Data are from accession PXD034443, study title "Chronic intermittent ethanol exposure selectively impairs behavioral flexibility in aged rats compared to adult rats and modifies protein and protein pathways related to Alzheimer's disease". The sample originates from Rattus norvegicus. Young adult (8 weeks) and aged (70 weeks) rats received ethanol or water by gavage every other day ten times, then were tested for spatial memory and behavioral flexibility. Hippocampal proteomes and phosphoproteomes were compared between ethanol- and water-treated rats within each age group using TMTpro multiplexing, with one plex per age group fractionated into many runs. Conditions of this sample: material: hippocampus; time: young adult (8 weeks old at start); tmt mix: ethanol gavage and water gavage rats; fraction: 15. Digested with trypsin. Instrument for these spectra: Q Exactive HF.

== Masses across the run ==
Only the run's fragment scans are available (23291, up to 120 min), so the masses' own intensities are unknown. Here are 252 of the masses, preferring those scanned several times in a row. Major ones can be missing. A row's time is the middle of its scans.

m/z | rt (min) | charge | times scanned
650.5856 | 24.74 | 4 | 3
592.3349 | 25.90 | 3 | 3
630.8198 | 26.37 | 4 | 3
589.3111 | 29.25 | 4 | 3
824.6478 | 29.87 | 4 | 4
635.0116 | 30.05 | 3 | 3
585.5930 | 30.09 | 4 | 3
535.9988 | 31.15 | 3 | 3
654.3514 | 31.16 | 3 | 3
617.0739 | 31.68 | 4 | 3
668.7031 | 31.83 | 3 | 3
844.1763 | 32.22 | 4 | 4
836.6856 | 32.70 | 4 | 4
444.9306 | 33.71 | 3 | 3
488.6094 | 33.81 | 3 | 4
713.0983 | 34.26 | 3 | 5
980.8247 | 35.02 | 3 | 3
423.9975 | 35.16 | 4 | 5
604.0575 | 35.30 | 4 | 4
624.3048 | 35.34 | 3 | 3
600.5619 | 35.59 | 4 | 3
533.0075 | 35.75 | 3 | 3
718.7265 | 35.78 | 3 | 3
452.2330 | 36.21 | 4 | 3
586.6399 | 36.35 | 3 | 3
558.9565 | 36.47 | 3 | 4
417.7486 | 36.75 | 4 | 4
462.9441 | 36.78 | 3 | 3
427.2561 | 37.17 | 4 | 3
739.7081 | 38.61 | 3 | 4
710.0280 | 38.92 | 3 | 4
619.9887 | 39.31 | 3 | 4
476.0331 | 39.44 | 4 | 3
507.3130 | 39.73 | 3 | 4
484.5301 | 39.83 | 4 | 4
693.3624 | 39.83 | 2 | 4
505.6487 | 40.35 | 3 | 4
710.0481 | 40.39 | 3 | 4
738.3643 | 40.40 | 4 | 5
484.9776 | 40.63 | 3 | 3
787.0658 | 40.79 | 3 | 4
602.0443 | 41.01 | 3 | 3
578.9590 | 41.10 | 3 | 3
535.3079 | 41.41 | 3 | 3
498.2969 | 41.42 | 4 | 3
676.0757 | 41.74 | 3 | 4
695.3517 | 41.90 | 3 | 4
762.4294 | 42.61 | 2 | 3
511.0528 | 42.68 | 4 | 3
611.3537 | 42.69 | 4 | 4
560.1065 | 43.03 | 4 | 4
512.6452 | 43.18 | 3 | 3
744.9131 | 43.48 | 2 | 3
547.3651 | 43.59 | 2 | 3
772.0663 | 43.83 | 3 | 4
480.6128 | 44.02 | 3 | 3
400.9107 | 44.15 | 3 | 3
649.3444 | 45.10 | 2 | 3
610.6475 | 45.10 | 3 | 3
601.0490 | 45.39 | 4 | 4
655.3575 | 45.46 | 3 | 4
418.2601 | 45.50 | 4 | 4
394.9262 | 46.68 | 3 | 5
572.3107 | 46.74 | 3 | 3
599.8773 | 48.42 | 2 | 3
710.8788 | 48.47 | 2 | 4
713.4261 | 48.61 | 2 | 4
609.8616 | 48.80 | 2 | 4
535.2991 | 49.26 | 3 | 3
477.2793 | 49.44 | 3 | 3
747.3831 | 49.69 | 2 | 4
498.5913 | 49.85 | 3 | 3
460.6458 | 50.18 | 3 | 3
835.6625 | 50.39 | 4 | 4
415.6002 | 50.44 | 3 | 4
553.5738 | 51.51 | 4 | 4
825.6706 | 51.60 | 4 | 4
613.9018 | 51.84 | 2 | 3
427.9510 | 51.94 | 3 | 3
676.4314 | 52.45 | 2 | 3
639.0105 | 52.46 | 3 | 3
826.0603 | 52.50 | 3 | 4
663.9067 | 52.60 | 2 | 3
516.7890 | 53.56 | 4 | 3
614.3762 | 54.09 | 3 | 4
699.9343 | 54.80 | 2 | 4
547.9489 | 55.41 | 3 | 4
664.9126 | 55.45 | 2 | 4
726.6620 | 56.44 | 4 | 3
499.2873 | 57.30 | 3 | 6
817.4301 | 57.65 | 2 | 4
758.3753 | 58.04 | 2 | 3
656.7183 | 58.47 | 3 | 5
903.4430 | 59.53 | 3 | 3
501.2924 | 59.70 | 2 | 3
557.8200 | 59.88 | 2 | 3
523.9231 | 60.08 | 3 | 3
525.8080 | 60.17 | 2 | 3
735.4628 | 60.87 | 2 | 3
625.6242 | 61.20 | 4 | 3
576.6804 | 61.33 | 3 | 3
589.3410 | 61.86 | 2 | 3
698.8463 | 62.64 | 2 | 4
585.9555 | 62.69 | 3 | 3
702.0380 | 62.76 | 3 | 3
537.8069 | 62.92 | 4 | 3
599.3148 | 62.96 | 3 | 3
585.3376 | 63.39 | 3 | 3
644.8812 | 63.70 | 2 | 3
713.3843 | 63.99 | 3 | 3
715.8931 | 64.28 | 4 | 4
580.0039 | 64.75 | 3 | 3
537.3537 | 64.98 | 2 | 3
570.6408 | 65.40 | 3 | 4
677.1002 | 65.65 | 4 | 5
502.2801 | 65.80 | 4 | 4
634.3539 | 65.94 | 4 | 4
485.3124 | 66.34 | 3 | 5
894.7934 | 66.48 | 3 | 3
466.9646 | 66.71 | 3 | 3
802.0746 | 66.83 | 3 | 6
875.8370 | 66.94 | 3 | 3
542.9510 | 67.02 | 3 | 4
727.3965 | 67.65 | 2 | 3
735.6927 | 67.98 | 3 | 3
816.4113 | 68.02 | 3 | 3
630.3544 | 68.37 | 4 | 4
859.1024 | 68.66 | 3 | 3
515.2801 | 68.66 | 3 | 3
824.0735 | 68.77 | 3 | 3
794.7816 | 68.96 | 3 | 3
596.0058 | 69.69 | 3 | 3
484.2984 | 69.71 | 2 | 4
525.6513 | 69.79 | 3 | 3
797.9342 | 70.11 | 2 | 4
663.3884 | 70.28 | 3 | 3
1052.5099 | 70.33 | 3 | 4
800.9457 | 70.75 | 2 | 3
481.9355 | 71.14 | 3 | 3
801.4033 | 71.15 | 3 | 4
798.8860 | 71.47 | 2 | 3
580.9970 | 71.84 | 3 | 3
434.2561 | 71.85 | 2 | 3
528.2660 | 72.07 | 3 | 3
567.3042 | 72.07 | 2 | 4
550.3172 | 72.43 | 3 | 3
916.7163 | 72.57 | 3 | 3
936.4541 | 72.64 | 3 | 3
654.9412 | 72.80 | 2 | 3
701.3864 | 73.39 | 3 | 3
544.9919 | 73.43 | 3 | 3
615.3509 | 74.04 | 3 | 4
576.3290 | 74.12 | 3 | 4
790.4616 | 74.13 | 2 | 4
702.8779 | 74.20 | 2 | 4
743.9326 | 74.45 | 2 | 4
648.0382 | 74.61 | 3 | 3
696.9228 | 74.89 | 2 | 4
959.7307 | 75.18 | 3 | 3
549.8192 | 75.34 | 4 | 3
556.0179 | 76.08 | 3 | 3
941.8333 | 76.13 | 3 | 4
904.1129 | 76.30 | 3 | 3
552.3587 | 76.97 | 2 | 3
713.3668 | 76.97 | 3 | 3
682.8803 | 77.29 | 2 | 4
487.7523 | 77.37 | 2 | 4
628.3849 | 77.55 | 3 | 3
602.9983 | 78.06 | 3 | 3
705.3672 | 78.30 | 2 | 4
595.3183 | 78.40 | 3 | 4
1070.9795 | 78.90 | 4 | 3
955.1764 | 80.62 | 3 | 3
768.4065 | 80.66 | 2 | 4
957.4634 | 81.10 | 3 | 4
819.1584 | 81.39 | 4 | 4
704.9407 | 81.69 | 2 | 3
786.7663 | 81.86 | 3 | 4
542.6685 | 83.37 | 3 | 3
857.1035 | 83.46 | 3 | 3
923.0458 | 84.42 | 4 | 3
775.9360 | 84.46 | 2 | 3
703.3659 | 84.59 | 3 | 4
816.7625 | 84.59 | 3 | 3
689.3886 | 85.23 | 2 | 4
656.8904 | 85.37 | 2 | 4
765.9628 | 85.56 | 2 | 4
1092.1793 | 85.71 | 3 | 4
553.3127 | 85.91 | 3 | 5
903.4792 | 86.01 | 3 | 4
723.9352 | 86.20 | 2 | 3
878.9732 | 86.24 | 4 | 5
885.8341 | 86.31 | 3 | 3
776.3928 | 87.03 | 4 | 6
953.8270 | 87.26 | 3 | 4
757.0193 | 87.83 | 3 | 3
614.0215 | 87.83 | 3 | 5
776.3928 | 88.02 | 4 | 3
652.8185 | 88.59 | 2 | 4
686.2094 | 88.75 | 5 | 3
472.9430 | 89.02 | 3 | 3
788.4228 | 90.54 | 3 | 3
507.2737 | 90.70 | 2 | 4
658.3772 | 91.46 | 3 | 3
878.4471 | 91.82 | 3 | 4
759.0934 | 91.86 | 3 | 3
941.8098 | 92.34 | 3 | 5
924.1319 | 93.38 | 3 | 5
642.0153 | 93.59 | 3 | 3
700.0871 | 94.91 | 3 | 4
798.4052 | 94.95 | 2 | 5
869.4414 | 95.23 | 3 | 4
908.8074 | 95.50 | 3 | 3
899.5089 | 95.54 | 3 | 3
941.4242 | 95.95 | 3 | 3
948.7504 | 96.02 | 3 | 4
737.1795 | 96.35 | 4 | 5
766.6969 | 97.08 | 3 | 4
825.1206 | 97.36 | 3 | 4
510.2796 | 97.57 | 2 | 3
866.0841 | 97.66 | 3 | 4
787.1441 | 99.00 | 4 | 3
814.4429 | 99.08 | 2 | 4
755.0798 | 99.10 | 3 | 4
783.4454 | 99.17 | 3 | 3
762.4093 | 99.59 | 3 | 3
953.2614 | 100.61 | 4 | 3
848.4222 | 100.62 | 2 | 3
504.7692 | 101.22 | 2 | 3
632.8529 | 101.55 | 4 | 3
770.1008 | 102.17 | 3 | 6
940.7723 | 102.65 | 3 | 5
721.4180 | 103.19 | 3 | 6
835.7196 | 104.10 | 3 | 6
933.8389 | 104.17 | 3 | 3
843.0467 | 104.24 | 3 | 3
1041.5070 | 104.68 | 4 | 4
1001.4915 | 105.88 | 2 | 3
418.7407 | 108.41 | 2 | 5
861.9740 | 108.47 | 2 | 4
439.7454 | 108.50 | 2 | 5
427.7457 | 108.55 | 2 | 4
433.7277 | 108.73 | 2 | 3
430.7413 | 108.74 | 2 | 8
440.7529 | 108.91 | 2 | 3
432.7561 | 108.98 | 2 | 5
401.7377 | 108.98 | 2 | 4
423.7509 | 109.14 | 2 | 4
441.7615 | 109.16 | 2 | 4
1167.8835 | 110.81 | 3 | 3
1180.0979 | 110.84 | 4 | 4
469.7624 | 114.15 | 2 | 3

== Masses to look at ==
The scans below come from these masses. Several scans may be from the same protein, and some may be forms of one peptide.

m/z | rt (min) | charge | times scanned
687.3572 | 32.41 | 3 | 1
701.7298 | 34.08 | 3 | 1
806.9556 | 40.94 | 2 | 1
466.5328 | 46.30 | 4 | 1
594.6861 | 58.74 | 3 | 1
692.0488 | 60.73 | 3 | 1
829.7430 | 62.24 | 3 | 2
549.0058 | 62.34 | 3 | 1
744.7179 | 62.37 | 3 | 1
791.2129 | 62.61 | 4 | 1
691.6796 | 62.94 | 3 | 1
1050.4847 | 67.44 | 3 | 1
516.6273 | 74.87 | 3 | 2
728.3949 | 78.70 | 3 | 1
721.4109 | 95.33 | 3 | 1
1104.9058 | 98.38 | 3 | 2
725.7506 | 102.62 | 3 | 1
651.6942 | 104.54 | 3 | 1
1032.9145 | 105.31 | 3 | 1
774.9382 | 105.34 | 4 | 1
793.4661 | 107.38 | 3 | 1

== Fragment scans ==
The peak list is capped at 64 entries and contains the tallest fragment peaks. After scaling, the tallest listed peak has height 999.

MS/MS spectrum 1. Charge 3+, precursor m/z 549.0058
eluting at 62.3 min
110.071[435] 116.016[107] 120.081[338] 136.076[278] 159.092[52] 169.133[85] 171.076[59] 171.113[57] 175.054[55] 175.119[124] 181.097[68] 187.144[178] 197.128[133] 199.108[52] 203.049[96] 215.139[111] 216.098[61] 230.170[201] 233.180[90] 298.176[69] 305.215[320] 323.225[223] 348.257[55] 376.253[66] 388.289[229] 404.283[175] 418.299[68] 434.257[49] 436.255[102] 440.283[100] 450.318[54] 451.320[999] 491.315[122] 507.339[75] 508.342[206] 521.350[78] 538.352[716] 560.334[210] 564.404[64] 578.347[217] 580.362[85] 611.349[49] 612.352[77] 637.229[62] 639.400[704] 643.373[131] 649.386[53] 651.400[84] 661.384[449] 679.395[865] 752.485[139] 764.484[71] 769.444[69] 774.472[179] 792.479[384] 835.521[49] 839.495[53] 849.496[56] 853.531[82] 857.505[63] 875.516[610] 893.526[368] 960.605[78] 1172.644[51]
Fragment ions: 451.320 = y1+, 679.395 = b4+, 538.352 = y2+, 639.400 = y3+, 875.516 = b6-H2O+, 661.384 = b4-H2O+, 792.479 = b5+, 893.526 = b6+, 305.215 = tag ion, 578.347 = b3+, 560.334 = b3-H2O+, 774.472 = b5-H2O+, 187.144 = int(TL-CO), 404.283 = b1+, 752.485 = y4+, 197.128 = int(TL-H2O), 491.315 = b2+, 215.139 = int(TL), 651.400 = a4+, 853.531 = y5+, 764.484 = a5+, 835.521 = y5-H2O+
Putative peptide: [TMTpro]-VSSTLTLTSK[TMTpro]
Match confidence: 0.99

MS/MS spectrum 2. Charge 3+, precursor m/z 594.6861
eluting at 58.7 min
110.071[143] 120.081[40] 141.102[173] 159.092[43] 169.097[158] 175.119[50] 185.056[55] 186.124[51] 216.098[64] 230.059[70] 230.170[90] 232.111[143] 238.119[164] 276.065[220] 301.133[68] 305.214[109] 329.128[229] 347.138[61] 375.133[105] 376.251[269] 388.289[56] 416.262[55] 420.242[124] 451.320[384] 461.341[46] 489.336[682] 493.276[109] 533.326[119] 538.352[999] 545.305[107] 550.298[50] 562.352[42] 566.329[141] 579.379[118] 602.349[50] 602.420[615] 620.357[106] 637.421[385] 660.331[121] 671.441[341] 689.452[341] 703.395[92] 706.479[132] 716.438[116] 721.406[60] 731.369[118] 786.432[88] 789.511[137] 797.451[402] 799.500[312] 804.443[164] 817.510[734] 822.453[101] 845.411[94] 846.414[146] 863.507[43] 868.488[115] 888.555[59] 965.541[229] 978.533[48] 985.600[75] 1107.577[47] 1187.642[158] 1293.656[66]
Fragment ions: 538.352 = y2+, 817.510 = b5+, 489.336 = b2+, 602.420 = b3+, 797.451 = y4+, 637.421 = y3+, 451.320 = y1+, 689.452 = b4+, 671.441 = b4-H2O+, 799.500 = b5-H2O+, 376.251 = b1+, 329.128 = int(PAC[Carbamidomethyl]), 965.541 = y6+, 141.102 = int(PA-CO), 169.097 = int(PA), 789.511 = a5+, 868.488 = y5+, 305.214 = tag ion, 985.600 = b7+, 216.098 = int(SQ), 347.138 = int(C[Carbamidomethyl]VS), 461.341 = a2+
Putative peptide: [TMTpro]-AILSQPAC[Carbamidomethyl]VSK[TMTpro]
Match confidence: 0.99

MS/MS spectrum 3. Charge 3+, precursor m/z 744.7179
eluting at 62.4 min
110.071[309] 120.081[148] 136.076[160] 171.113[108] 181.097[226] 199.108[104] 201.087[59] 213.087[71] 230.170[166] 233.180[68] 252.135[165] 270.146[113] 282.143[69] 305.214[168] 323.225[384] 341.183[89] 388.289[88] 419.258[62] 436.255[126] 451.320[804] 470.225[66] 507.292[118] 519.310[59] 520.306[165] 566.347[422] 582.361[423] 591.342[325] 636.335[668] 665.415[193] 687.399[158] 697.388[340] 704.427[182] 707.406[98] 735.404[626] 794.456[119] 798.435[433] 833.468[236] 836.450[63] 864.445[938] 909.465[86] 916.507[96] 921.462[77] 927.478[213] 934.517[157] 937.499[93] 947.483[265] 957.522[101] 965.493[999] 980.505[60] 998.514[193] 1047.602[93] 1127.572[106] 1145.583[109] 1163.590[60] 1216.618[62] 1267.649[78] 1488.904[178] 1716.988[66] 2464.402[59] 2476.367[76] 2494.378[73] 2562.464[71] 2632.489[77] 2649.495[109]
Fragment ions: 965.493 = b6+, 864.445 = b5+, 451.320 = y1+, 636.335 = b3+, 735.404 = b4+, 798.435 = y4+, 582.361 = y2+, 697.388 = y3+, 947.483 = b6-H2O+, 181.097 = int(TP-H2O), 927.478 = y5+, 998.514 = y6+, 305.214 = tag ion, 252.135 = int(PTA-H2O), 436.255 = b1+, 507.292 = b2+, 270.146 = int(PTA), 1145.583 = b8-H2O+, 171.113 = int(TP-CO), 199.108 = int(TP), 707.406 = a4+, 937.499 = a6+, 341.183 = int(PTAA), 909.465 = y5-H2O+, 1267.649 = y9+, 470.225 = int(PTAAE), 836.450 = a5+, 1216.618 = b9-H2O+, 980.505 = y6-H2O+, 1163.590 = b8+, 201.087 = int(AE)
Putative peptide: [TMTpro]-MAEVETPTAAETDMK[TMTpro]
Match confidence: 0.99

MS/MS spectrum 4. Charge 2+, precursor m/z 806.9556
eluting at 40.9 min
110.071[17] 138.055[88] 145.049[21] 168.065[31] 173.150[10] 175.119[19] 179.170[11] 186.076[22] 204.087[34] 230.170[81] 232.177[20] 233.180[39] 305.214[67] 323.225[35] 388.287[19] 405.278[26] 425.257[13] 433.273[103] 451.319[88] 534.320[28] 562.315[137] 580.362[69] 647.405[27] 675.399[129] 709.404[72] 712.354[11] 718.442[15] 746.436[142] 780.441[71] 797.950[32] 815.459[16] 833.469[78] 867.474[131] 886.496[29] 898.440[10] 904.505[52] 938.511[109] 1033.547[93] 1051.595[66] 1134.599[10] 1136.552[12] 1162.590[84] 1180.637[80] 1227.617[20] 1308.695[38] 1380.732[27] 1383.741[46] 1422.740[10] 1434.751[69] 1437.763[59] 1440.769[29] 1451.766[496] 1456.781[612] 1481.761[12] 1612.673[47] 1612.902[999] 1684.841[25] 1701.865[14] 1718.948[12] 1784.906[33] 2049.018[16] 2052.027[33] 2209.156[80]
Fragment ions: 1612.902 = precursor+, 746.436 = b4+, 562.315 = b2+, 867.474 = y5+, 675.399 = b3+, 938.511 = y6+, 433.273 = b1+, 1033.547 = b7+, 451.319 = y1+, 1162.590 = b8+, 1180.637 = y8+, 833.469 = b5+, 709.404 = y3+, 780.441 = y4+, 580.362 = y2+, 305.214 = tag ion, 1051.595 = y7+, 904.505 = b6+, 797.950 = precursor-H2O++, 886.496 = b6-H2O+, 534.320 = a2+, 647.405 = a3+, 405.278 = a1+, 815.459 = b5-H2O+, 718.442 = a4+, 1134.599 = a8+
Putative peptide: [TMTpro]-QELASAEEK[TMTpro]
Match confidence: 0.99

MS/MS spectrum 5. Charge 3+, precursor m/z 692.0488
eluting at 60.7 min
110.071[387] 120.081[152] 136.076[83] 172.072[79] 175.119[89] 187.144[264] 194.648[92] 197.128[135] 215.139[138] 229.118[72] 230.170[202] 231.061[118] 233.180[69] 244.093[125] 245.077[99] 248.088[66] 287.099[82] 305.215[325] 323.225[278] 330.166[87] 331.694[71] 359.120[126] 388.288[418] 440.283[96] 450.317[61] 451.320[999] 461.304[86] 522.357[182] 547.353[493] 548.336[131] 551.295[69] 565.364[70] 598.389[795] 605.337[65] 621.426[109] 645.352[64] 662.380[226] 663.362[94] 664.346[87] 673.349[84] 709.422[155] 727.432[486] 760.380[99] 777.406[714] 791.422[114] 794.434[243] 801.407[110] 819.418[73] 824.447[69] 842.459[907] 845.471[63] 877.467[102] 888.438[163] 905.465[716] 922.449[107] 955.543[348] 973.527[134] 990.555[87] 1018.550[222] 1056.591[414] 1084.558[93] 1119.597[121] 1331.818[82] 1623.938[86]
Fragment ions: 451.320 = y1+, 842.459 = y4+, 598.389 = y2+, 905.465 = b5+, 777.406 = b4+, 547.353 = b2+, 727.432 = y3+, 1056.591 = y6+, 955.543 = y5+, 305.215 = tag ion, 187.144 = int(IT-CO), 662.380 = b3+, 1018.550 = b6+, 888.438 = b5-NH3+, 709.422 = y3-H2O+, 120.081 = Imm-F, 215.139 = int(IT), 197.128 = int(IT-H2O), 548.336 = int(K[TMTpro]D), 359.120 = int(DDQ), 244.093 = int(DQ), 1119.597 = b7+, 231.061 = int(DD), 791.422 = int(K[TMTpro]DDQ), 877.467 = a5+, 245.077 = int(DE), 760.380 = b4-NH3+, 663.362 = int(K[TMTpro]DD), 330.166 = int(TLD), 990.555 = a6+, 229.118 = int(LD), 331.694 = b3++, 824.447 = y4-H2O+, 551.295 = b7-H2O++, 645.352 = b3-NH3+
Putative peptide: NK[TMTpro]DDQITLDEFK[TMTpro]
Match confidence: 0.99

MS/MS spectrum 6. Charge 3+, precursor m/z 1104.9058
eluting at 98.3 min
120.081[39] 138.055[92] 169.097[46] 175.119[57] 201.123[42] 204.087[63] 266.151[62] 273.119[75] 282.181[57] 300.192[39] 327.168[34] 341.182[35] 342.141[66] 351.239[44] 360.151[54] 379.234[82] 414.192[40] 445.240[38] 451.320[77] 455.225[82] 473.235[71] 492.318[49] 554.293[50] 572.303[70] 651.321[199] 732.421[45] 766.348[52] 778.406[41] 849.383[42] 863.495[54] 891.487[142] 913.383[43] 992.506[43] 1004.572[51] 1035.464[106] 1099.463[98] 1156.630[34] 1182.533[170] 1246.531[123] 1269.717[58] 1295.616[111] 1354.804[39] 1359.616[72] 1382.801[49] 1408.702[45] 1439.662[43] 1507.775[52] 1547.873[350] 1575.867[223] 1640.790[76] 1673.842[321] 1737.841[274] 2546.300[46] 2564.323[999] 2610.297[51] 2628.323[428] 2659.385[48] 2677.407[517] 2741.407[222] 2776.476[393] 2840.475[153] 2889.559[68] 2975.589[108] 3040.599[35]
Fragment ions: 2564.323 = y22-CH4SO+, 2677.407 = y23-CH4SO+, 2628.323 = y22+, 2776.476 = y24-CH4SO+, 1547.873 = a15+, 1673.842 = y14-CH4SO+, 1737.841 = y14+, 1575.867 = b15+, 2741.407 = y23+, 651.321 = y5+, 1182.533 = y9-CH4SO+, 2840.475 = y24+, 1246.531 = y9+, 1295.616 = y10-CH4SO+, 1035.464 = y8-CH4SO+, 1099.463 = y8+, 379.234 = int(LPPA), 455.225 = b5-H2O+, 1640.790 = y13+, 273.119 = b3+, 1359.616 = y10+, 473.235 = b5+, 572.303 = b6+, 2889.559 = y25-CH4SO+, 342.141 = b4-H2O+, 266.151 = int(PPA), 282.181 = int(PAI), 175.119 = y1+, 360.151 = b4+, 766.348 = y6+, 2610.297 = y22-H2O+, 554.293 = b6-H2O+, 492.318 = int(PPAII), 169.097 = int(PA), 1408.702 = y11-CH4SO+, 913.383 = y7+, 201.123 = int(SL), 849.383 = y7-CH4SO+, 414.192 = int(PC[Carbamidomethyl]R), 120.081 = Imm-F, 300.192 = int(SLV), 445.240 = a5+, 3040.599 = y26+
Putative peptide: SGQSLVLPC[Carbamidomethyl]RPPIGLPPAIIFWM[Oxidation]DNSFQR
Match confidence: 0.98

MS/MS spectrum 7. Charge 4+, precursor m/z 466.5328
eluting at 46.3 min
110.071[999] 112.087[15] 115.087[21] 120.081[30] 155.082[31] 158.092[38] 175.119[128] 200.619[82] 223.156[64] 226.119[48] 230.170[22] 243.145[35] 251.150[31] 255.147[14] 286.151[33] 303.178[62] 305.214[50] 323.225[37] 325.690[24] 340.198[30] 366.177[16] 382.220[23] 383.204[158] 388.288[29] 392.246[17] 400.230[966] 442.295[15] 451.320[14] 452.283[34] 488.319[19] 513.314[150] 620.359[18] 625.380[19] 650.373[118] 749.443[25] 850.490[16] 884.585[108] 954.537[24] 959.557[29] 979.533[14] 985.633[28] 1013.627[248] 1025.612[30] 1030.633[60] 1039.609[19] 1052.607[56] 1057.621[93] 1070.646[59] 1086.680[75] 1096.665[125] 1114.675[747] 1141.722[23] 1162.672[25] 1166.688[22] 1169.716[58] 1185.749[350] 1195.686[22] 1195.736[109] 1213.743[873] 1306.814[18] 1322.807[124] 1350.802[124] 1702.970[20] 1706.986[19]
Fragment ions: 110.071 = Imm-H, 400.230 = y4+, 1213.743 = b5+, 1114.675 = b4+, 1185.749 = a5+, 1013.627 = b3+, 383.204 = y4-NH3+, 513.314 = y5+, 175.119 = y1+, 1096.665 = b4-H2O+, 1322.807 = a6+, 1350.802 = b6+, 650.373 = y6+, 1195.736 = b5-H2O+, 884.585 = b2+, 200.619 = y4++, 1086.680 = a4+, 223.156 = int(HI-CO), 303.178 = y3+, 305.214 = tag ion, 226.119 = int(PGA), 158.092 = y1-NH3+, 452.283 = b1+, 286.151 = y3-NH3+, 251.150 = int(HI), 155.082 = int(PG), 120.081 = Imm-F, 985.633 = a3+, 749.443 = y7+, 325.690 = y6++, 382.220 = y4-H2O+, 850.490 = y8+, 112.087 = Imm-R-NH3, 979.533 = y9+
Putative peptide: [TMTpro]-FK[TMTpro]ETVHIPGAR
Match confidence: 0.99

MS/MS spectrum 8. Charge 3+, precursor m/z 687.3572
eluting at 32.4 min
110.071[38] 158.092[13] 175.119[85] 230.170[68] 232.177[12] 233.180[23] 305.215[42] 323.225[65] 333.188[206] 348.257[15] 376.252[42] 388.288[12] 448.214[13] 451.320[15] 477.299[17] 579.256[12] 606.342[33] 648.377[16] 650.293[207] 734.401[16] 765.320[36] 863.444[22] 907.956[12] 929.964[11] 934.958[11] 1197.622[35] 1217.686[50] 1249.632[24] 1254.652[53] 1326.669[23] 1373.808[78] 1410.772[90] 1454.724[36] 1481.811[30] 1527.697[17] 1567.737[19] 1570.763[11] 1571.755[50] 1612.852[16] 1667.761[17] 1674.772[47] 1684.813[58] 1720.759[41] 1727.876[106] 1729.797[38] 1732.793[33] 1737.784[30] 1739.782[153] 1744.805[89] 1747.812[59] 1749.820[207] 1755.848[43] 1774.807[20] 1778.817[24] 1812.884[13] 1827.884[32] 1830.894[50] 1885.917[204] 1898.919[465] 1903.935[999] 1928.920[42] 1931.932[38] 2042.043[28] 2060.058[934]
Fragment ions: 2060.058 = precursor+, 650.293 = y6+, 333.188 = y3+, 1727.876 = b10+, 1410.772 = b7+, 175.119 = y1+, 1684.813 = y12+, 376.252 = b1+, 305.215 = tag ion, 1454.724 = y10+, 765.320 = y7+, 1197.622 = y8+, 606.342 = b3+, 1481.811 = b8+, 1326.669 = y9+, 863.444 = b5+, 477.299 = b2+, 734.401 = b4+, 648.377 = b6++, 1612.852 = b9+, 348.257 = a1+, 158.092 = y1-NH3+, 448.214 = y4+, 579.256 = y5+, 907.956 = b11++, 934.958 = b12-NH3++
Putative peptide: [TMTpro]-ATEQEK[TMTpro]DAMDSAR
Match confidence: 0.99

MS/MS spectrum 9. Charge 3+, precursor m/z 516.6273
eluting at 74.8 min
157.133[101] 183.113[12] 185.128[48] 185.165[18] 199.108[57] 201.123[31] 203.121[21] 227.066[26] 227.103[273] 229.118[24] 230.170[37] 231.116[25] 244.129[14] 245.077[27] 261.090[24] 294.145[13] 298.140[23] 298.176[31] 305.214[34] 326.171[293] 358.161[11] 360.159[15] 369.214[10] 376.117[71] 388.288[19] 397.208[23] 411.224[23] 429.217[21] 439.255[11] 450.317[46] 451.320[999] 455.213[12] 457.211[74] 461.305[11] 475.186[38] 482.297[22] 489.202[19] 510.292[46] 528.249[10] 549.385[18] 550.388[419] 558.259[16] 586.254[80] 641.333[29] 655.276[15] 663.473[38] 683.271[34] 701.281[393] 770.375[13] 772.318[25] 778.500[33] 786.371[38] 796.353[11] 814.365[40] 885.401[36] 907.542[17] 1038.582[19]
Fragment ions: 451.320 = y1+, 550.388 = y2+, 701.281 = int(PEVMED), 326.171 = int(PEV), 227.103 = int(PE), 157.133 = a2+, 586.254 = int(PEVME), 457.211 = int(PEVM), 376.117 = int(MED), 199.108 = int(PE-CO), 185.128 = b2+, 510.292 = b5+, 475.186 = int(VMED), 663.473 = y3+, 885.401 = b8+, 305.214 = tag ion, 778.500 = y4+, 201.123 = int(EV-CO), 641.333 = b6+, 245.077 = int(ED), 227.066 = int(ED-H2O), 231.116 = int(VM), 261.090 = int(ME), 229.118 = int(EV), 411.224 = b4+, 298.140 = int(APE), 397.208 = int(APEV), 482.297 = a5+, 203.121 = int(VM-CO), 489.202 = int(EVME), 1038.582 = y6+, 907.542 = y5+, 360.159 = int(EVM), 770.375 = b7+, 358.161 = int(EDL)
Putative peptide: LAPEVMEDLVK[TMTpro]
Match confidence: 0.99

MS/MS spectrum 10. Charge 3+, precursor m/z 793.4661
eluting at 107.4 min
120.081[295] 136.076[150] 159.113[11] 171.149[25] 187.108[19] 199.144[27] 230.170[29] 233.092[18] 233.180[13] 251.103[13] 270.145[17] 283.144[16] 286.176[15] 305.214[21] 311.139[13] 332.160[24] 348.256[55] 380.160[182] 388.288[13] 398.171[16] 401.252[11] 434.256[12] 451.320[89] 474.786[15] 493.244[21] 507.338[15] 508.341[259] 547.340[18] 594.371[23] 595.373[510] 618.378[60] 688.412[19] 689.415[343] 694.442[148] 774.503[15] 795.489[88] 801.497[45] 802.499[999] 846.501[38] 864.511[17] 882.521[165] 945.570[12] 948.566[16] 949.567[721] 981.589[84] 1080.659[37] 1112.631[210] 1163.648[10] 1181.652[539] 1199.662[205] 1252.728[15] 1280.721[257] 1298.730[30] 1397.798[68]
Fragment ions: 802.499 = b5+, 949.567 = b6+, 1181.652 = b8-H2O+, 595.373 = y3+, 689.415 = b4+, 120.081 = Imm-F, 508.341 = y2+, 1280.721 = b9-H2O+, 1112.631 = b7+, 1199.662 = b8+, 380.160 = int(FYS-H2O), 882.521 = y6+, 136.076 = Imm-Y, 694.442 = y4+, 451.320 = y1+, 795.489 = y5+, 981.589 = y7+, 1397.798 = b10+, 618.378 = b3+, 1080.659 = y8+, 1298.730 = b9+, 199.144 = int(VV), 171.149 = int(VV-CO), 305.214 = tag ion, 187.108 = int(SV), 233.092 = int(YS-H2O), 547.340 = b2+, 864.511 = y6-H2O+, 283.144 = int(FY-CO), 398.171 = int(FYS), 286.176 = int(SVV), 774.503 = a5+, 251.103 = int(YS), 311.139 = int(FY), 434.256 = b1+, 159.113 = int(SV-CO)
Putative peptide: [TMTpro]-ELAALFYSVVVSTVSGK[TMTpro]
Match confidence: 0.99

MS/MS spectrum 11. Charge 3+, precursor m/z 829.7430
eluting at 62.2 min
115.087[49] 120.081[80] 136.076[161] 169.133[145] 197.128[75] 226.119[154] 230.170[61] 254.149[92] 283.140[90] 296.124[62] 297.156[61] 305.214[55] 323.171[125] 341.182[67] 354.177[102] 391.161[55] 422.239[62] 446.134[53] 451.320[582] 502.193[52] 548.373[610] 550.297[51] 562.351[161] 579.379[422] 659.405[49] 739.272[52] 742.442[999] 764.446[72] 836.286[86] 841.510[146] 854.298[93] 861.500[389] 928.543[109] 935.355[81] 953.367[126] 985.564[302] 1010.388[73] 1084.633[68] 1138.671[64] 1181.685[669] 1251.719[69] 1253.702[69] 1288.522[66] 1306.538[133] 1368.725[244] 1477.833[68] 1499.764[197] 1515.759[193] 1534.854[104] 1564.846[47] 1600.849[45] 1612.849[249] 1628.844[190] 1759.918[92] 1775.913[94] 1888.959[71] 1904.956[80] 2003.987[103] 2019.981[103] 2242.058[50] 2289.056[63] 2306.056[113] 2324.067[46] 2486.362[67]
Fragment ions: 742.442 = y3+, 1181.685 = y8+, 451.320 = y1+, 579.379 = y2+, 985.564 = y6+, 562.351 = y2-NH3+, 136.076 = Imm-Y, 226.119 = int(PQ), 841.510 = y4+, 169.133 = int(PV-CO), 1306.538 = b12+, 953.367 = b8+, 928.543 = y5+, 1534.854 = y12+, 354.177 = int(GPQA), 854.298 = b7+, 254.149 = int(VGP), 283.140 = int(GPQ), 836.286 = b7-H2O+, 935.355 = b8-H2O+, 120.081 = Imm-F, 197.128 = int(PV), 1010.388 = b9+, 1084.633 = y7+, 1477.833 = y11+, 341.182 = int(PVGS), 1288.522 = b12-H2O+, 297.156 = int(PQA), 391.161 = int(FQD), 305.214 = tag ion, 446.134 = b4-H2O+, 739.272 = b6+, 550.297 = int(PQAPVG)
Putative peptide: ESSC[Carbamidomethyl]FQDVGPQAPVGSVYQK[TMTpro]
Match confidence: 0.99

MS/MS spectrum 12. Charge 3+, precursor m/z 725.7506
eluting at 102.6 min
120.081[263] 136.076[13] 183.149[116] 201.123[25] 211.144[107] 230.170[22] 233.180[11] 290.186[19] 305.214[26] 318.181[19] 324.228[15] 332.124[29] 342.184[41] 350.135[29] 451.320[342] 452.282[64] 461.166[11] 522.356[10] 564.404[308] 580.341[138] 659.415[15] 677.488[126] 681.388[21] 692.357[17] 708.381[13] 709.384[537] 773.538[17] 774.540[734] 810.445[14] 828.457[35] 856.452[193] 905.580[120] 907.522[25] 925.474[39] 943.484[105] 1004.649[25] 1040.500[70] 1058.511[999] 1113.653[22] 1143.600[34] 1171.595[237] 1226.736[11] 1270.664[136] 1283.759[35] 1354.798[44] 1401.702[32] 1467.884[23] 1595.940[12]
Fragment ions: 1058.511 = b6+, 774.540 = y4+, 709.384 = b3+, 451.320 = y1+, 564.404 = y2+, 120.081 = Imm-F, 1171.595 = b7+, 856.452 = b4+, 580.341 = b2+, 1270.664 = b8+, 677.488 = y3+, 905.580 = y5+, 183.149 = int(PL-CO), 211.144 = int(PL), 943.484 = b5+, 1040.500 = b6-H2O+, 452.282 = b1+, 342.184 = int(MPL), 925.474 = b5-H2O+, 828.457 = a4+, 1143.600 = a7+, 1401.702 = b9+, 350.135 = int(FSD), 332.124 = int(FSD-H2O), 305.214 = tag ion, 1004.649 = y6+, 681.388 = a3+, 692.357 = b3-NH3+, 324.228 = int(PLI)
Putative peptide: [TMTpro]-FQEFSDIVMPLIK[TMTpro]
Match confidence: 0.99

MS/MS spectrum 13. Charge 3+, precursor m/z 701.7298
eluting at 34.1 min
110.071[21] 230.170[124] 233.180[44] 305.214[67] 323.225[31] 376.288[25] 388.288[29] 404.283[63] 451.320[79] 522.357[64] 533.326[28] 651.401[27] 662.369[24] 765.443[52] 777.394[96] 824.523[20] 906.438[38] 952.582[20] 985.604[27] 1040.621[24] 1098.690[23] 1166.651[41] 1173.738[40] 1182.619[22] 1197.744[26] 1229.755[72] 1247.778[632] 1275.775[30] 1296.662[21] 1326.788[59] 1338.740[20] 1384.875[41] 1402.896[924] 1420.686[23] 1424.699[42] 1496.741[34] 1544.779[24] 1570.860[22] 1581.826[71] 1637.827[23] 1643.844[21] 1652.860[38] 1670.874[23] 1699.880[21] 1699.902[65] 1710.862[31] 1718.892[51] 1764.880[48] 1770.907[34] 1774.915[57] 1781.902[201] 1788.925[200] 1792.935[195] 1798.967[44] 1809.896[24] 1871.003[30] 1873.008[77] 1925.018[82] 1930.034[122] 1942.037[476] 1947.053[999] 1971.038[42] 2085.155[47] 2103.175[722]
Fragment ions: 2103.175 = precursor+, 777.394 = b4+, 451.320 = y1+, 1581.826 = b8+, 305.214 = tag ion, 1699.902 = y9+, 522.357 = y2+, 404.283 = b1+, 1326.788 = y6+, 765.443 = y4+, 906.438 = b5+, 1652.860 = b9+, 533.326 = b2+, 651.401 = y3+, 1197.744 = y5+, 376.288 = a1+, 662.369 = b3+, 1570.860 = y8+, 1338.740 = b6+
Putative peptide: [TMTpro]-VEEDEK[TMTpro]NEAK[TMTpro]
Match confidence: 0.90

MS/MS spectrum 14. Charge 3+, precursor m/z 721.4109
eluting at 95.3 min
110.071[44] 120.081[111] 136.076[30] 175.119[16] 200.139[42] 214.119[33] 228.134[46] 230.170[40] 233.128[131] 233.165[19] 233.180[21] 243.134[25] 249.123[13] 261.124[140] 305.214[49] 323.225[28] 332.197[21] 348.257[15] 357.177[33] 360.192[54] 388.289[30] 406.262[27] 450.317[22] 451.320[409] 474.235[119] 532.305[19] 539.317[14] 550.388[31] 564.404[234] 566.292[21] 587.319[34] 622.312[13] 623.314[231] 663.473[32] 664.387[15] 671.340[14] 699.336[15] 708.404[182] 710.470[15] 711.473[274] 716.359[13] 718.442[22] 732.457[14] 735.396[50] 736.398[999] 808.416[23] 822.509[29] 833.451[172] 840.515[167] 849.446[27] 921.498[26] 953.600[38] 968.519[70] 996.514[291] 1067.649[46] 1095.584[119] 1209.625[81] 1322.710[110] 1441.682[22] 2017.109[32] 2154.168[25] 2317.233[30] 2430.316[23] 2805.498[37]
Fragment ions: 736.398 = b4+, 451.320 = y1+, 996.514 = b6+, 711.473 = y3+, 564.404 = y2+, 623.314 = b3+, 708.404 = a4+, 833.451 = b5+, 840.515 = y4+, 261.124 = int(PY), 233.128 = int(PY-CO), 1095.584 = b7+, 474.235 = int(PYVN), 120.081 = Imm-F, 1322.710 = b9+, 1209.625 = b8+, 968.519 = a6+, 360.192 = int(PYV), 305.214 = tag ion, 1067.649 = y6+, 228.134 = int(NL), 200.139 = int(NL-CO), 953.600 = y5+, 587.319 = int(PYVNL), 357.177 = int(NLE), 214.119 = int(VN), 136.076 = Imm-Y, 822.509 = y4-H2O+, 406.262 = b1+, 243.134 = int(LE), 566.292 = b2+, 716.359 = int(PYVNLE)
Putative peptide: [TMTpro]-TC[Carbamidomethyl]GLPYVNLEFLK[TMTpro]
Match confidence: 0.99

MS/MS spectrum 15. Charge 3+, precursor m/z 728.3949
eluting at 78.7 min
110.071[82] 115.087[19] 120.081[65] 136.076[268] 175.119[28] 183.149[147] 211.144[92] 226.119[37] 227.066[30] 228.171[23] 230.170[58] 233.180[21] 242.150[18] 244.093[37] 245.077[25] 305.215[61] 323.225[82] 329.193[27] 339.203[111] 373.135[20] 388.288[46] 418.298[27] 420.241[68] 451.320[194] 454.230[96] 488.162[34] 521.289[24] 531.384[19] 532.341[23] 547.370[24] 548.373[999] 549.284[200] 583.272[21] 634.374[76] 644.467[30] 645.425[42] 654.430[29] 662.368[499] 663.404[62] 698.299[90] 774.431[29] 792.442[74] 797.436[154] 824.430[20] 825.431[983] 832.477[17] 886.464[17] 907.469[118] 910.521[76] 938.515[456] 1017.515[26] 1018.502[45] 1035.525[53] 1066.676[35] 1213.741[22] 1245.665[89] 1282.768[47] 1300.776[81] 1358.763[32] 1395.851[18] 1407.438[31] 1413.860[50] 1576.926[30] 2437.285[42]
Fragment ions: 548.373 = y2+, 825.431 = b4+, 662.368 = b3+, 938.515 = b5+, 136.076 = Imm-Y, 549.284 = b2+, 451.320 = y1+, 797.436 = a4+, 183.149 = int(IP-CO), 907.469 = y5+, 339.203 = int(PLQ), 454.230 = int(PLQD), 211.144 = int(IP), 698.299 = int(PLQDED), 1245.665 = y8+, 634.374 = a3+, 910.521 = a5+, 792.442 = y4+, 420.241 = b1+, 663.404 = y3+, 305.215 = tag ion, 1035.525 = y6+, 1018.502 = y6-NH3+, 244.093 = int(QD), 488.162 = int(QDED), 227.066 = int(DE-H2O), 774.431 = y4-H2O+, 1017.515 = y6-H2O+, 245.077 = int(DE), 521.289 = a2+, 583.272 = int(PLQDE), 373.135 = int(QDE), 242.150 = int(LQ)
Putative peptide: [TMTpro]-DEIYIPLQDEDPK[TMTpro]
Match confidence: 0.99

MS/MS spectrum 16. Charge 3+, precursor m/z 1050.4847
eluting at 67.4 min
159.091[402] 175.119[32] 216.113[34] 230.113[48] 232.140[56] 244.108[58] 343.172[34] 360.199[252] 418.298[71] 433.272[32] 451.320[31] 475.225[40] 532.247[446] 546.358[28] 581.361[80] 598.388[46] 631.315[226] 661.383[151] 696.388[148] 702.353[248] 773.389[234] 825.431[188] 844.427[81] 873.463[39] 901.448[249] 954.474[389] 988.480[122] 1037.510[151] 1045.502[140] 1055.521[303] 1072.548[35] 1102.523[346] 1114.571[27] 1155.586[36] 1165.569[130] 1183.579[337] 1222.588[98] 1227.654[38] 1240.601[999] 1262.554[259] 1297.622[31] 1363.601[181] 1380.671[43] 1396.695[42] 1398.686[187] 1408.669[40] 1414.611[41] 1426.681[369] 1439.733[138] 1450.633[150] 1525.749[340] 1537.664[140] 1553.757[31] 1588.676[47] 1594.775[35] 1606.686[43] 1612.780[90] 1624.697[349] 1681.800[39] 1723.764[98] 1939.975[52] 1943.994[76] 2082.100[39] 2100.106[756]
Fragment ions: 1240.601 = b8+, 532.247 = y5+, 159.091 = Imm-W, 954.474 = b5+, 1426.681 = b9+, 1624.697 = y18+, 1102.523 = y13+, 1525.749 = b10+, 1183.579 = b7+, 1055.521 = b6+, 1262.554 = y14+, 360.199 = y3+, 901.448 = y10+, 702.353 = y7+, 773.389 = y8+, 631.315 = y6+, 825.431 = b4+, 1398.686 = a9+, 1363.601 = y15+, 1037.510 = b6-H2O+, 1450.633 = y16+, 696.388 = b3+, 1045.502 = y12+, 1537.664 = y17+, 1165.569 = b7-H2O+, 988.480 = y11+, 1222.588 = b8-H2O+, 1723.764 = y19+, 1612.780 = b11+, 844.427 = y9+, 581.361 = b2+, 418.298 = b1+, 244.108 = int(GW), 232.140 = y2+, 230.113 = int(TQ), 1606.686 = y18-H2O+, 1408.669 = b9-H2O+, 475.225 = y4+, 1681.800 = b12-H2O+, 1155.586 = a7+, 1594.775 = b11-H2O+, 216.113 = int(GW-CO), 343.172 = y3-NH3+, 175.119 = y1+
Putative peptide: [TMTpro]-LYDEETQGWVSSSTC[Carbamidomethyl]GGSGAAAVGDQGR
Match confidence: 0.99

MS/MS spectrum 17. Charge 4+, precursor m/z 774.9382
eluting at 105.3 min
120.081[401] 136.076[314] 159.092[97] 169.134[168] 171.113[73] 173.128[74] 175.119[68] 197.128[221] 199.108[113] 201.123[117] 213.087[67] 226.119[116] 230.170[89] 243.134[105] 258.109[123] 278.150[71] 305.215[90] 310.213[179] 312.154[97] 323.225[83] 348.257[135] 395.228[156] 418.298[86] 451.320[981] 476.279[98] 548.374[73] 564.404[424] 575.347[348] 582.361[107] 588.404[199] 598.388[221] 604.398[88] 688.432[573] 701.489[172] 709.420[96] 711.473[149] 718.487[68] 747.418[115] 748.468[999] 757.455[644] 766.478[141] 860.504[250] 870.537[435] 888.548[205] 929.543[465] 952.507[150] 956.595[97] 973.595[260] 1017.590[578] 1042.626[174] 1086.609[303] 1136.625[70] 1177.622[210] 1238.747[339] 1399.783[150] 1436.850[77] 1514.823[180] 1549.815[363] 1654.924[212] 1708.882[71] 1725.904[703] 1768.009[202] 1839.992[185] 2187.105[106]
Fragment ions: 748.468 = y3-H2O+, 451.320 = y1+, 757.455 = b5-H2O+, 1017.590 = b7+, 688.432 = b4+, 929.543 = y4+, 870.537 = b6-H2O+, 564.404 = y2+, 575.347 = b3+, 1238.747 = y7+, 136.076 = Imm-Y, 197.128 = int(PV), 1177.622 = b8+, 888.548 = b6+, 310.213 = int(PVI), 1042.626 = y5+, 169.134 = int(PV-CO), 395.228 = int(PTPV), 766.478 = y3+, 258.109 = int(AEG), 201.123 = int(LS), 199.108 = int(PT), 243.134 = int(LE), 476.279 = b2+, 159.092 = Imm-W, 305.215 = tag ion, 1436.850 = y9+, 173.128 = int(LS-CO), 171.113 = int(GL)
Putative peptide: [TMTpro]-GNVLSLEC[Carbamidomethyl]IAEGLPTPVIYW[Oxidation]IK[TMTpro]
Match confidence: 0.75
Lower-ranked matches: other - 0.25

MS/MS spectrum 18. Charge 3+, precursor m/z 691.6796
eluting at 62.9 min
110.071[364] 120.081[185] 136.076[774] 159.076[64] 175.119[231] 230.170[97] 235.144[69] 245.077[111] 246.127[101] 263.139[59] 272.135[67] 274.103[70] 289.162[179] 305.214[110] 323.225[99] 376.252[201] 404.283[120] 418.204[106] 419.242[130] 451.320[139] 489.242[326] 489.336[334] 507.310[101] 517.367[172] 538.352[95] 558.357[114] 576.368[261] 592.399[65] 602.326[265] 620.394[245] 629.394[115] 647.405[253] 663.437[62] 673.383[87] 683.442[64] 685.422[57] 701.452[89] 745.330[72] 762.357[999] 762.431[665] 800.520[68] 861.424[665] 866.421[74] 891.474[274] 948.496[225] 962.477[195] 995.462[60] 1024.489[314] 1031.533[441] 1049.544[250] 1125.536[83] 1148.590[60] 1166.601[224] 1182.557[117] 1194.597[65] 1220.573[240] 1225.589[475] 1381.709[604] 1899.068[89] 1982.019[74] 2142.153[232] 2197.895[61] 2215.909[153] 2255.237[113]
Fragment ions: 762.357 = y6+, 136.076 = Imm-Y, 762.431 = b5+, 861.424 = y7+, 1031.533 = b8-H2O+, 489.336 = b2+, 489.242 = y4+, 1024.489 = y8+, 891.474 = b6+, 602.326 = y5+, 576.368 = b3+, 647.405 = b4+, 1049.544 = b8+, 175.119 = y1+, 948.496 = b7+, 376.252 = b1+, 289.162 = y2+, 1182.557 = y10+, 629.394 = b4-H2O+, 558.357 = b3-H2O+, 245.077 = int(DE), 305.214 = tag ion, 418.204 = y3+, 1125.536 = y9+, 745.330 = y6-NH3+, 274.103 = int(SAD), 235.144 = int(YV-CO), 272.135 = y2-NH3+, 1194.597 = b9-H2O+, 159.076 = int(SA), 263.139 = int(YV)
Putative peptide: [TMTpro]-AISADEGTYVC[Carbamidomethyl]IAENR
Match confidence: 0.99

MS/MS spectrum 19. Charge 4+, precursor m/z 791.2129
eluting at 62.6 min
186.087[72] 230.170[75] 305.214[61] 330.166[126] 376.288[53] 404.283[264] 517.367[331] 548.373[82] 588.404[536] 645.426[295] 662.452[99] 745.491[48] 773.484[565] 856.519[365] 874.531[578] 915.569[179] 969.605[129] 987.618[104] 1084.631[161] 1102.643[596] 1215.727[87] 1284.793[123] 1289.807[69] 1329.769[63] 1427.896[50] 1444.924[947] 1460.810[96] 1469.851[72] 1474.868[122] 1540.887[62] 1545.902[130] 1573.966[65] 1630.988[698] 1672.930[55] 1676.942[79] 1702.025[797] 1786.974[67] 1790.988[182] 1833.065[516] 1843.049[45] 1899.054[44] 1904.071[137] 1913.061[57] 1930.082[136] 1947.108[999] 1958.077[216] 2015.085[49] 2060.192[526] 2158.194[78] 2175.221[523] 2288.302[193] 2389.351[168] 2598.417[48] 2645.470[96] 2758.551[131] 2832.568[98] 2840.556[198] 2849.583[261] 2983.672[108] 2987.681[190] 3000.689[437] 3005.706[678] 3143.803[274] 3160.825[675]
Fragment ions: 1947.108 = y12+, 1444.924 = y7+, 1702.025 = y10+, 1630.988 = y9+, 1102.643 = b8+, 874.531 = b6+, 773.484 = b5+, 588.404 = b3+, 2060.192 = y13+, 2175.221 = y14+, 1833.065 = y11+, 856.519 = b6-H2O+, 517.367 = b2+, 645.426 = b4+, 404.283 = b1+, 2288.302 = y15+, 915.569 = y5+, 2389.351 = y16+, 1084.631 = b8-H2O+, 1930.082 = y12-NH3+, 2758.551 = y20+, 969.605 = b7-H2O+, 330.166 = int(TLD), 987.618 = b7+, 1460.810 = b11+, 2645.470 = y19+, 1215.727 = b9+, 548.373 = y2+, 2158.194 = y14-NH3+, 186.087 = int(GQ), 1573.966 = y8+, 1329.769 = b10+, 305.214 = tag ion, 376.288 = a1+, 1427.896 = y7-NH3+, 745.491 = a5+
Putative peptide: [TMTpro]-VLAGQTLDINMAGEPK[TMTpro]PNRPK[TMTpro]
Match confidence: 0.99

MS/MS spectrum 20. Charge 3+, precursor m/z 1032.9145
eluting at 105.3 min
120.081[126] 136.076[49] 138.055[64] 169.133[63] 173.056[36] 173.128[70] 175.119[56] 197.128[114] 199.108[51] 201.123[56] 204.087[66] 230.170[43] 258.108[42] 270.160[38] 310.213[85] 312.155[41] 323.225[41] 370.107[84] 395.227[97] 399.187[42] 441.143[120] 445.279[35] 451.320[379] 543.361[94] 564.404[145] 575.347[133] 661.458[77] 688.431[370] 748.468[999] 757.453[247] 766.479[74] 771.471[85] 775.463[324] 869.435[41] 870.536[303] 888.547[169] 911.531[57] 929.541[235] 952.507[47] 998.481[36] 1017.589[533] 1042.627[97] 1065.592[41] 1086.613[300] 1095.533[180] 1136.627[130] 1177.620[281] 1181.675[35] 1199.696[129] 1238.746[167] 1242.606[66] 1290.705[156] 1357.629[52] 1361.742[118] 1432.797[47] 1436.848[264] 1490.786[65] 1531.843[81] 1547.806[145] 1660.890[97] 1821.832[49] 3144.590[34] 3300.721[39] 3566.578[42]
Fragment ions: 748.468 = y3-H2O+, 1017.589 = b7+, 451.320 = y1+, 688.431 = b4+, 775.463 = b5+, 870.536 = b6-H2O+, 1177.620 = b8+, 1436.848 = y9+, 757.453 = b5-H2O+, 929.541 = y4+, 888.547 = b6+, 1238.746 = y7+, 1290.705 = b9+, 564.404 = y2+, 1547.806 = b12+, 575.347 = b3+, 1361.742 = b10+, 197.128 = int(PV), 1042.627 = y5+, 1660.890 = b13+, 395.227 = int(PTPV), 310.213 = int(PVI), 766.479 = y3+, 173.128 = int(LS-CO), 1490.786 = b11+, 169.133 = int(PV-CO), 911.531 = y4-H2O+, 201.123 = int(LS), 199.108 = int(PT), 136.076 = Imm-Y, 258.108 = int(AEG)
Putative peptide: [TMTpro]-GNVLSLEC[Carbamidomethyl]IAEGLPTPVIYW[Oxidation]IK[TMTpro]
Match confidence: 0.75
Lower-ranked matches: other - 0.25

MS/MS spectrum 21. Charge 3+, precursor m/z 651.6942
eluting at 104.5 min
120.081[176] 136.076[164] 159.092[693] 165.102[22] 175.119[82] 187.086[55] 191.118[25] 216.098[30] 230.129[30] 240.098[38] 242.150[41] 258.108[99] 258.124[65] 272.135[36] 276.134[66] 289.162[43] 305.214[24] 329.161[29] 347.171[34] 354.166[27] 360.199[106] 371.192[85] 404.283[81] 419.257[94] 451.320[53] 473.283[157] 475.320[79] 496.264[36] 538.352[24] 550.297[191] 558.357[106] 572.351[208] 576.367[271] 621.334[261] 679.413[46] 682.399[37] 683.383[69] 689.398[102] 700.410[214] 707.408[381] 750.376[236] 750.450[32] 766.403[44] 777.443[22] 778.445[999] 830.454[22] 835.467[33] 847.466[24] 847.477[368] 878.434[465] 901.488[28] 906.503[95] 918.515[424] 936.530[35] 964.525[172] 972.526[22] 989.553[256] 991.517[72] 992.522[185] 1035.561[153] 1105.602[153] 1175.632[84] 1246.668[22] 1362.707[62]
Fragment ions: 778.445 = b5+, 159.092 = Imm-W, 918.515 = y8+, 707.408 = b4+, 847.477 = y7+, 576.367 = b3+, 989.553 = y9+, 700.410 = y6+, 572.351 = y5+, 120.081 = Imm-F, 964.525 = b6+, 473.283 = y4+, 1035.561 = b7+, 360.199 = y3+, 558.357 = b3-H2O+, 689.398 = b4-H2O+, 1175.632 = y10+, 175.119 = y1+, 404.283 = b1+, 475.320 = b2+, 683.383 = y6-NH3+, 276.134 = int(FQ), 258.124 = int(AW), 679.413 = a4+, 289.162 = y2+, 272.135 = y2-NH3+, 936.530 = a6+, 347.171 = int(AFQ), 750.450 = a5+, 230.129 = int(AW-CO), 329.161 = int(AWA), 901.488 = y8-NH3+, 305.214 = tag ion, 972.526 = y9-NH3+, 830.454 = y7-NH3+, 1246.668 = y11+
Putative peptide: [TMTpro]-VATMAWAAFQVLANR
Match confidence: 0.99

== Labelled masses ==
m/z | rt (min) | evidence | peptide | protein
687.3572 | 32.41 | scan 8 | [TMTpro]-ATEQEK[TMTpro]DAMDSAR | Ecpas
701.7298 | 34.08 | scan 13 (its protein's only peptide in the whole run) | [TMTpro]-VEEDEK[TMTpro]NEAK[TMTpro] | Tmie (rests on one peptide)
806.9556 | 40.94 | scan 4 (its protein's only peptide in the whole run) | [TMTpro]-QELASAEEK[TMTpro] | Tmcc3 (rests on one peptide)
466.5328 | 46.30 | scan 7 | [TMTpro]-FK[TMTpro]ETVHIPGAR | Hectd4
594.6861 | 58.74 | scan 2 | [TMTpro]-AILSQPAC[Carbamidomethyl]VSK[TMTpro] | Hectd4
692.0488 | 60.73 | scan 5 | NK[TMTpro]DDQITLDEFK[TMTpro] | Vsnl1
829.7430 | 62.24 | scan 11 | ESSC[Carbamidomethyl]FQDVGPQAPVGSVYQK[TMTpro] | Dbnl
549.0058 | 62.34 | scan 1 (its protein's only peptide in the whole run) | [TMTpro]-VSSTLTLTSK[TMTpro] | Ferry3 (rests on one peptide)
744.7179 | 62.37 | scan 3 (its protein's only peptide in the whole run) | [TMTpro]-MAEVETPTAAETDMK[TMTpro] | Tmem222 (rests on one peptide)
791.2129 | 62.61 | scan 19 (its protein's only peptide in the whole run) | [TMTpro]-VLAGQTLDINMAGEPK[TMTpro]PNRPK[TMTpro] | Raly (rests on one peptide)
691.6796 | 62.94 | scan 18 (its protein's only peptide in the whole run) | [TMTpro]-AISADEGTYVC[Carbamidomethyl]IAENR | Robo2 (rests on one peptide)
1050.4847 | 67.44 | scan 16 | [TMTpro]-LYDEETQGWVSSSTC[Carbamidomethyl]GGSGAAAVGDQGR | Hectd4
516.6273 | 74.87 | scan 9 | LAPEVMEDLVK[TMTpro] | Vsnl1
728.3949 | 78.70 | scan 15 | [TMTpro]-DEIYIPLQDEDPK[TMTpro] | Hectd4
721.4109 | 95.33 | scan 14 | [TMTpro]-TC[Carbamidomethyl]GLPYVNLEFLK[TMTpro] | Hectd4
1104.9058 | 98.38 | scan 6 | SGQSLVLPC[Carbamidomethyl]RPPIGLPPAIIFWM[Oxidation]DNSFQR | Nrcam
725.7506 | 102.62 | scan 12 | [TMTpro]-FQEFSDIVMPLIK[TMTpro] | Ecpas
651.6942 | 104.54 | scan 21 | [TMTpro]-VATMAWAAFQVLANR | Hectd4
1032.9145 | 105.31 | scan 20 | [TMTpro]-GNVLSLEC[Carbamidomethyl]IAEGLPTPVIYW[Oxidation]IK[TMTpro] (uncertain) | Nrcam, if the peptide is right
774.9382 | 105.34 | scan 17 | [TMTpro]-GNVLSLEC[Carbamidomethyl]IAEGLPTPVIYW[Oxidation]IK[TMTpro] (uncertain) | Nrcam, if the peptide is right
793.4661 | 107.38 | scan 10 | [TMTpro]-ELAALFYSVVVSTVSGK[TMTpro] | Ecpas

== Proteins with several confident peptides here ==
- Scans 2, 7, 14, 15, 16 and 21: 6 peptides of HECT domain E3 ubiquitin protein ligase 4 (Hectd4, A0A8I5ZZM0). These scans cover residues 1165-1175, 1830-1844, 1910-1920, 3311-3338, 3519-3531 and 4375-4387 of its 4506 residues.
- Scans 5 and 9: 2 peptides of Visinin-like protein 1 (Vsnl1, P62762). These scans cover residues 8-18 and 161-172 of its 191 residues.
- Scans 8, 10 and 12: 3 peptides of Ecm29 proteasome adaptor and scaffold (Ecpas, A0A8I6A123). These scans cover residues 750-766, 1358-1370 and 1690-1702 of its 1884 residues.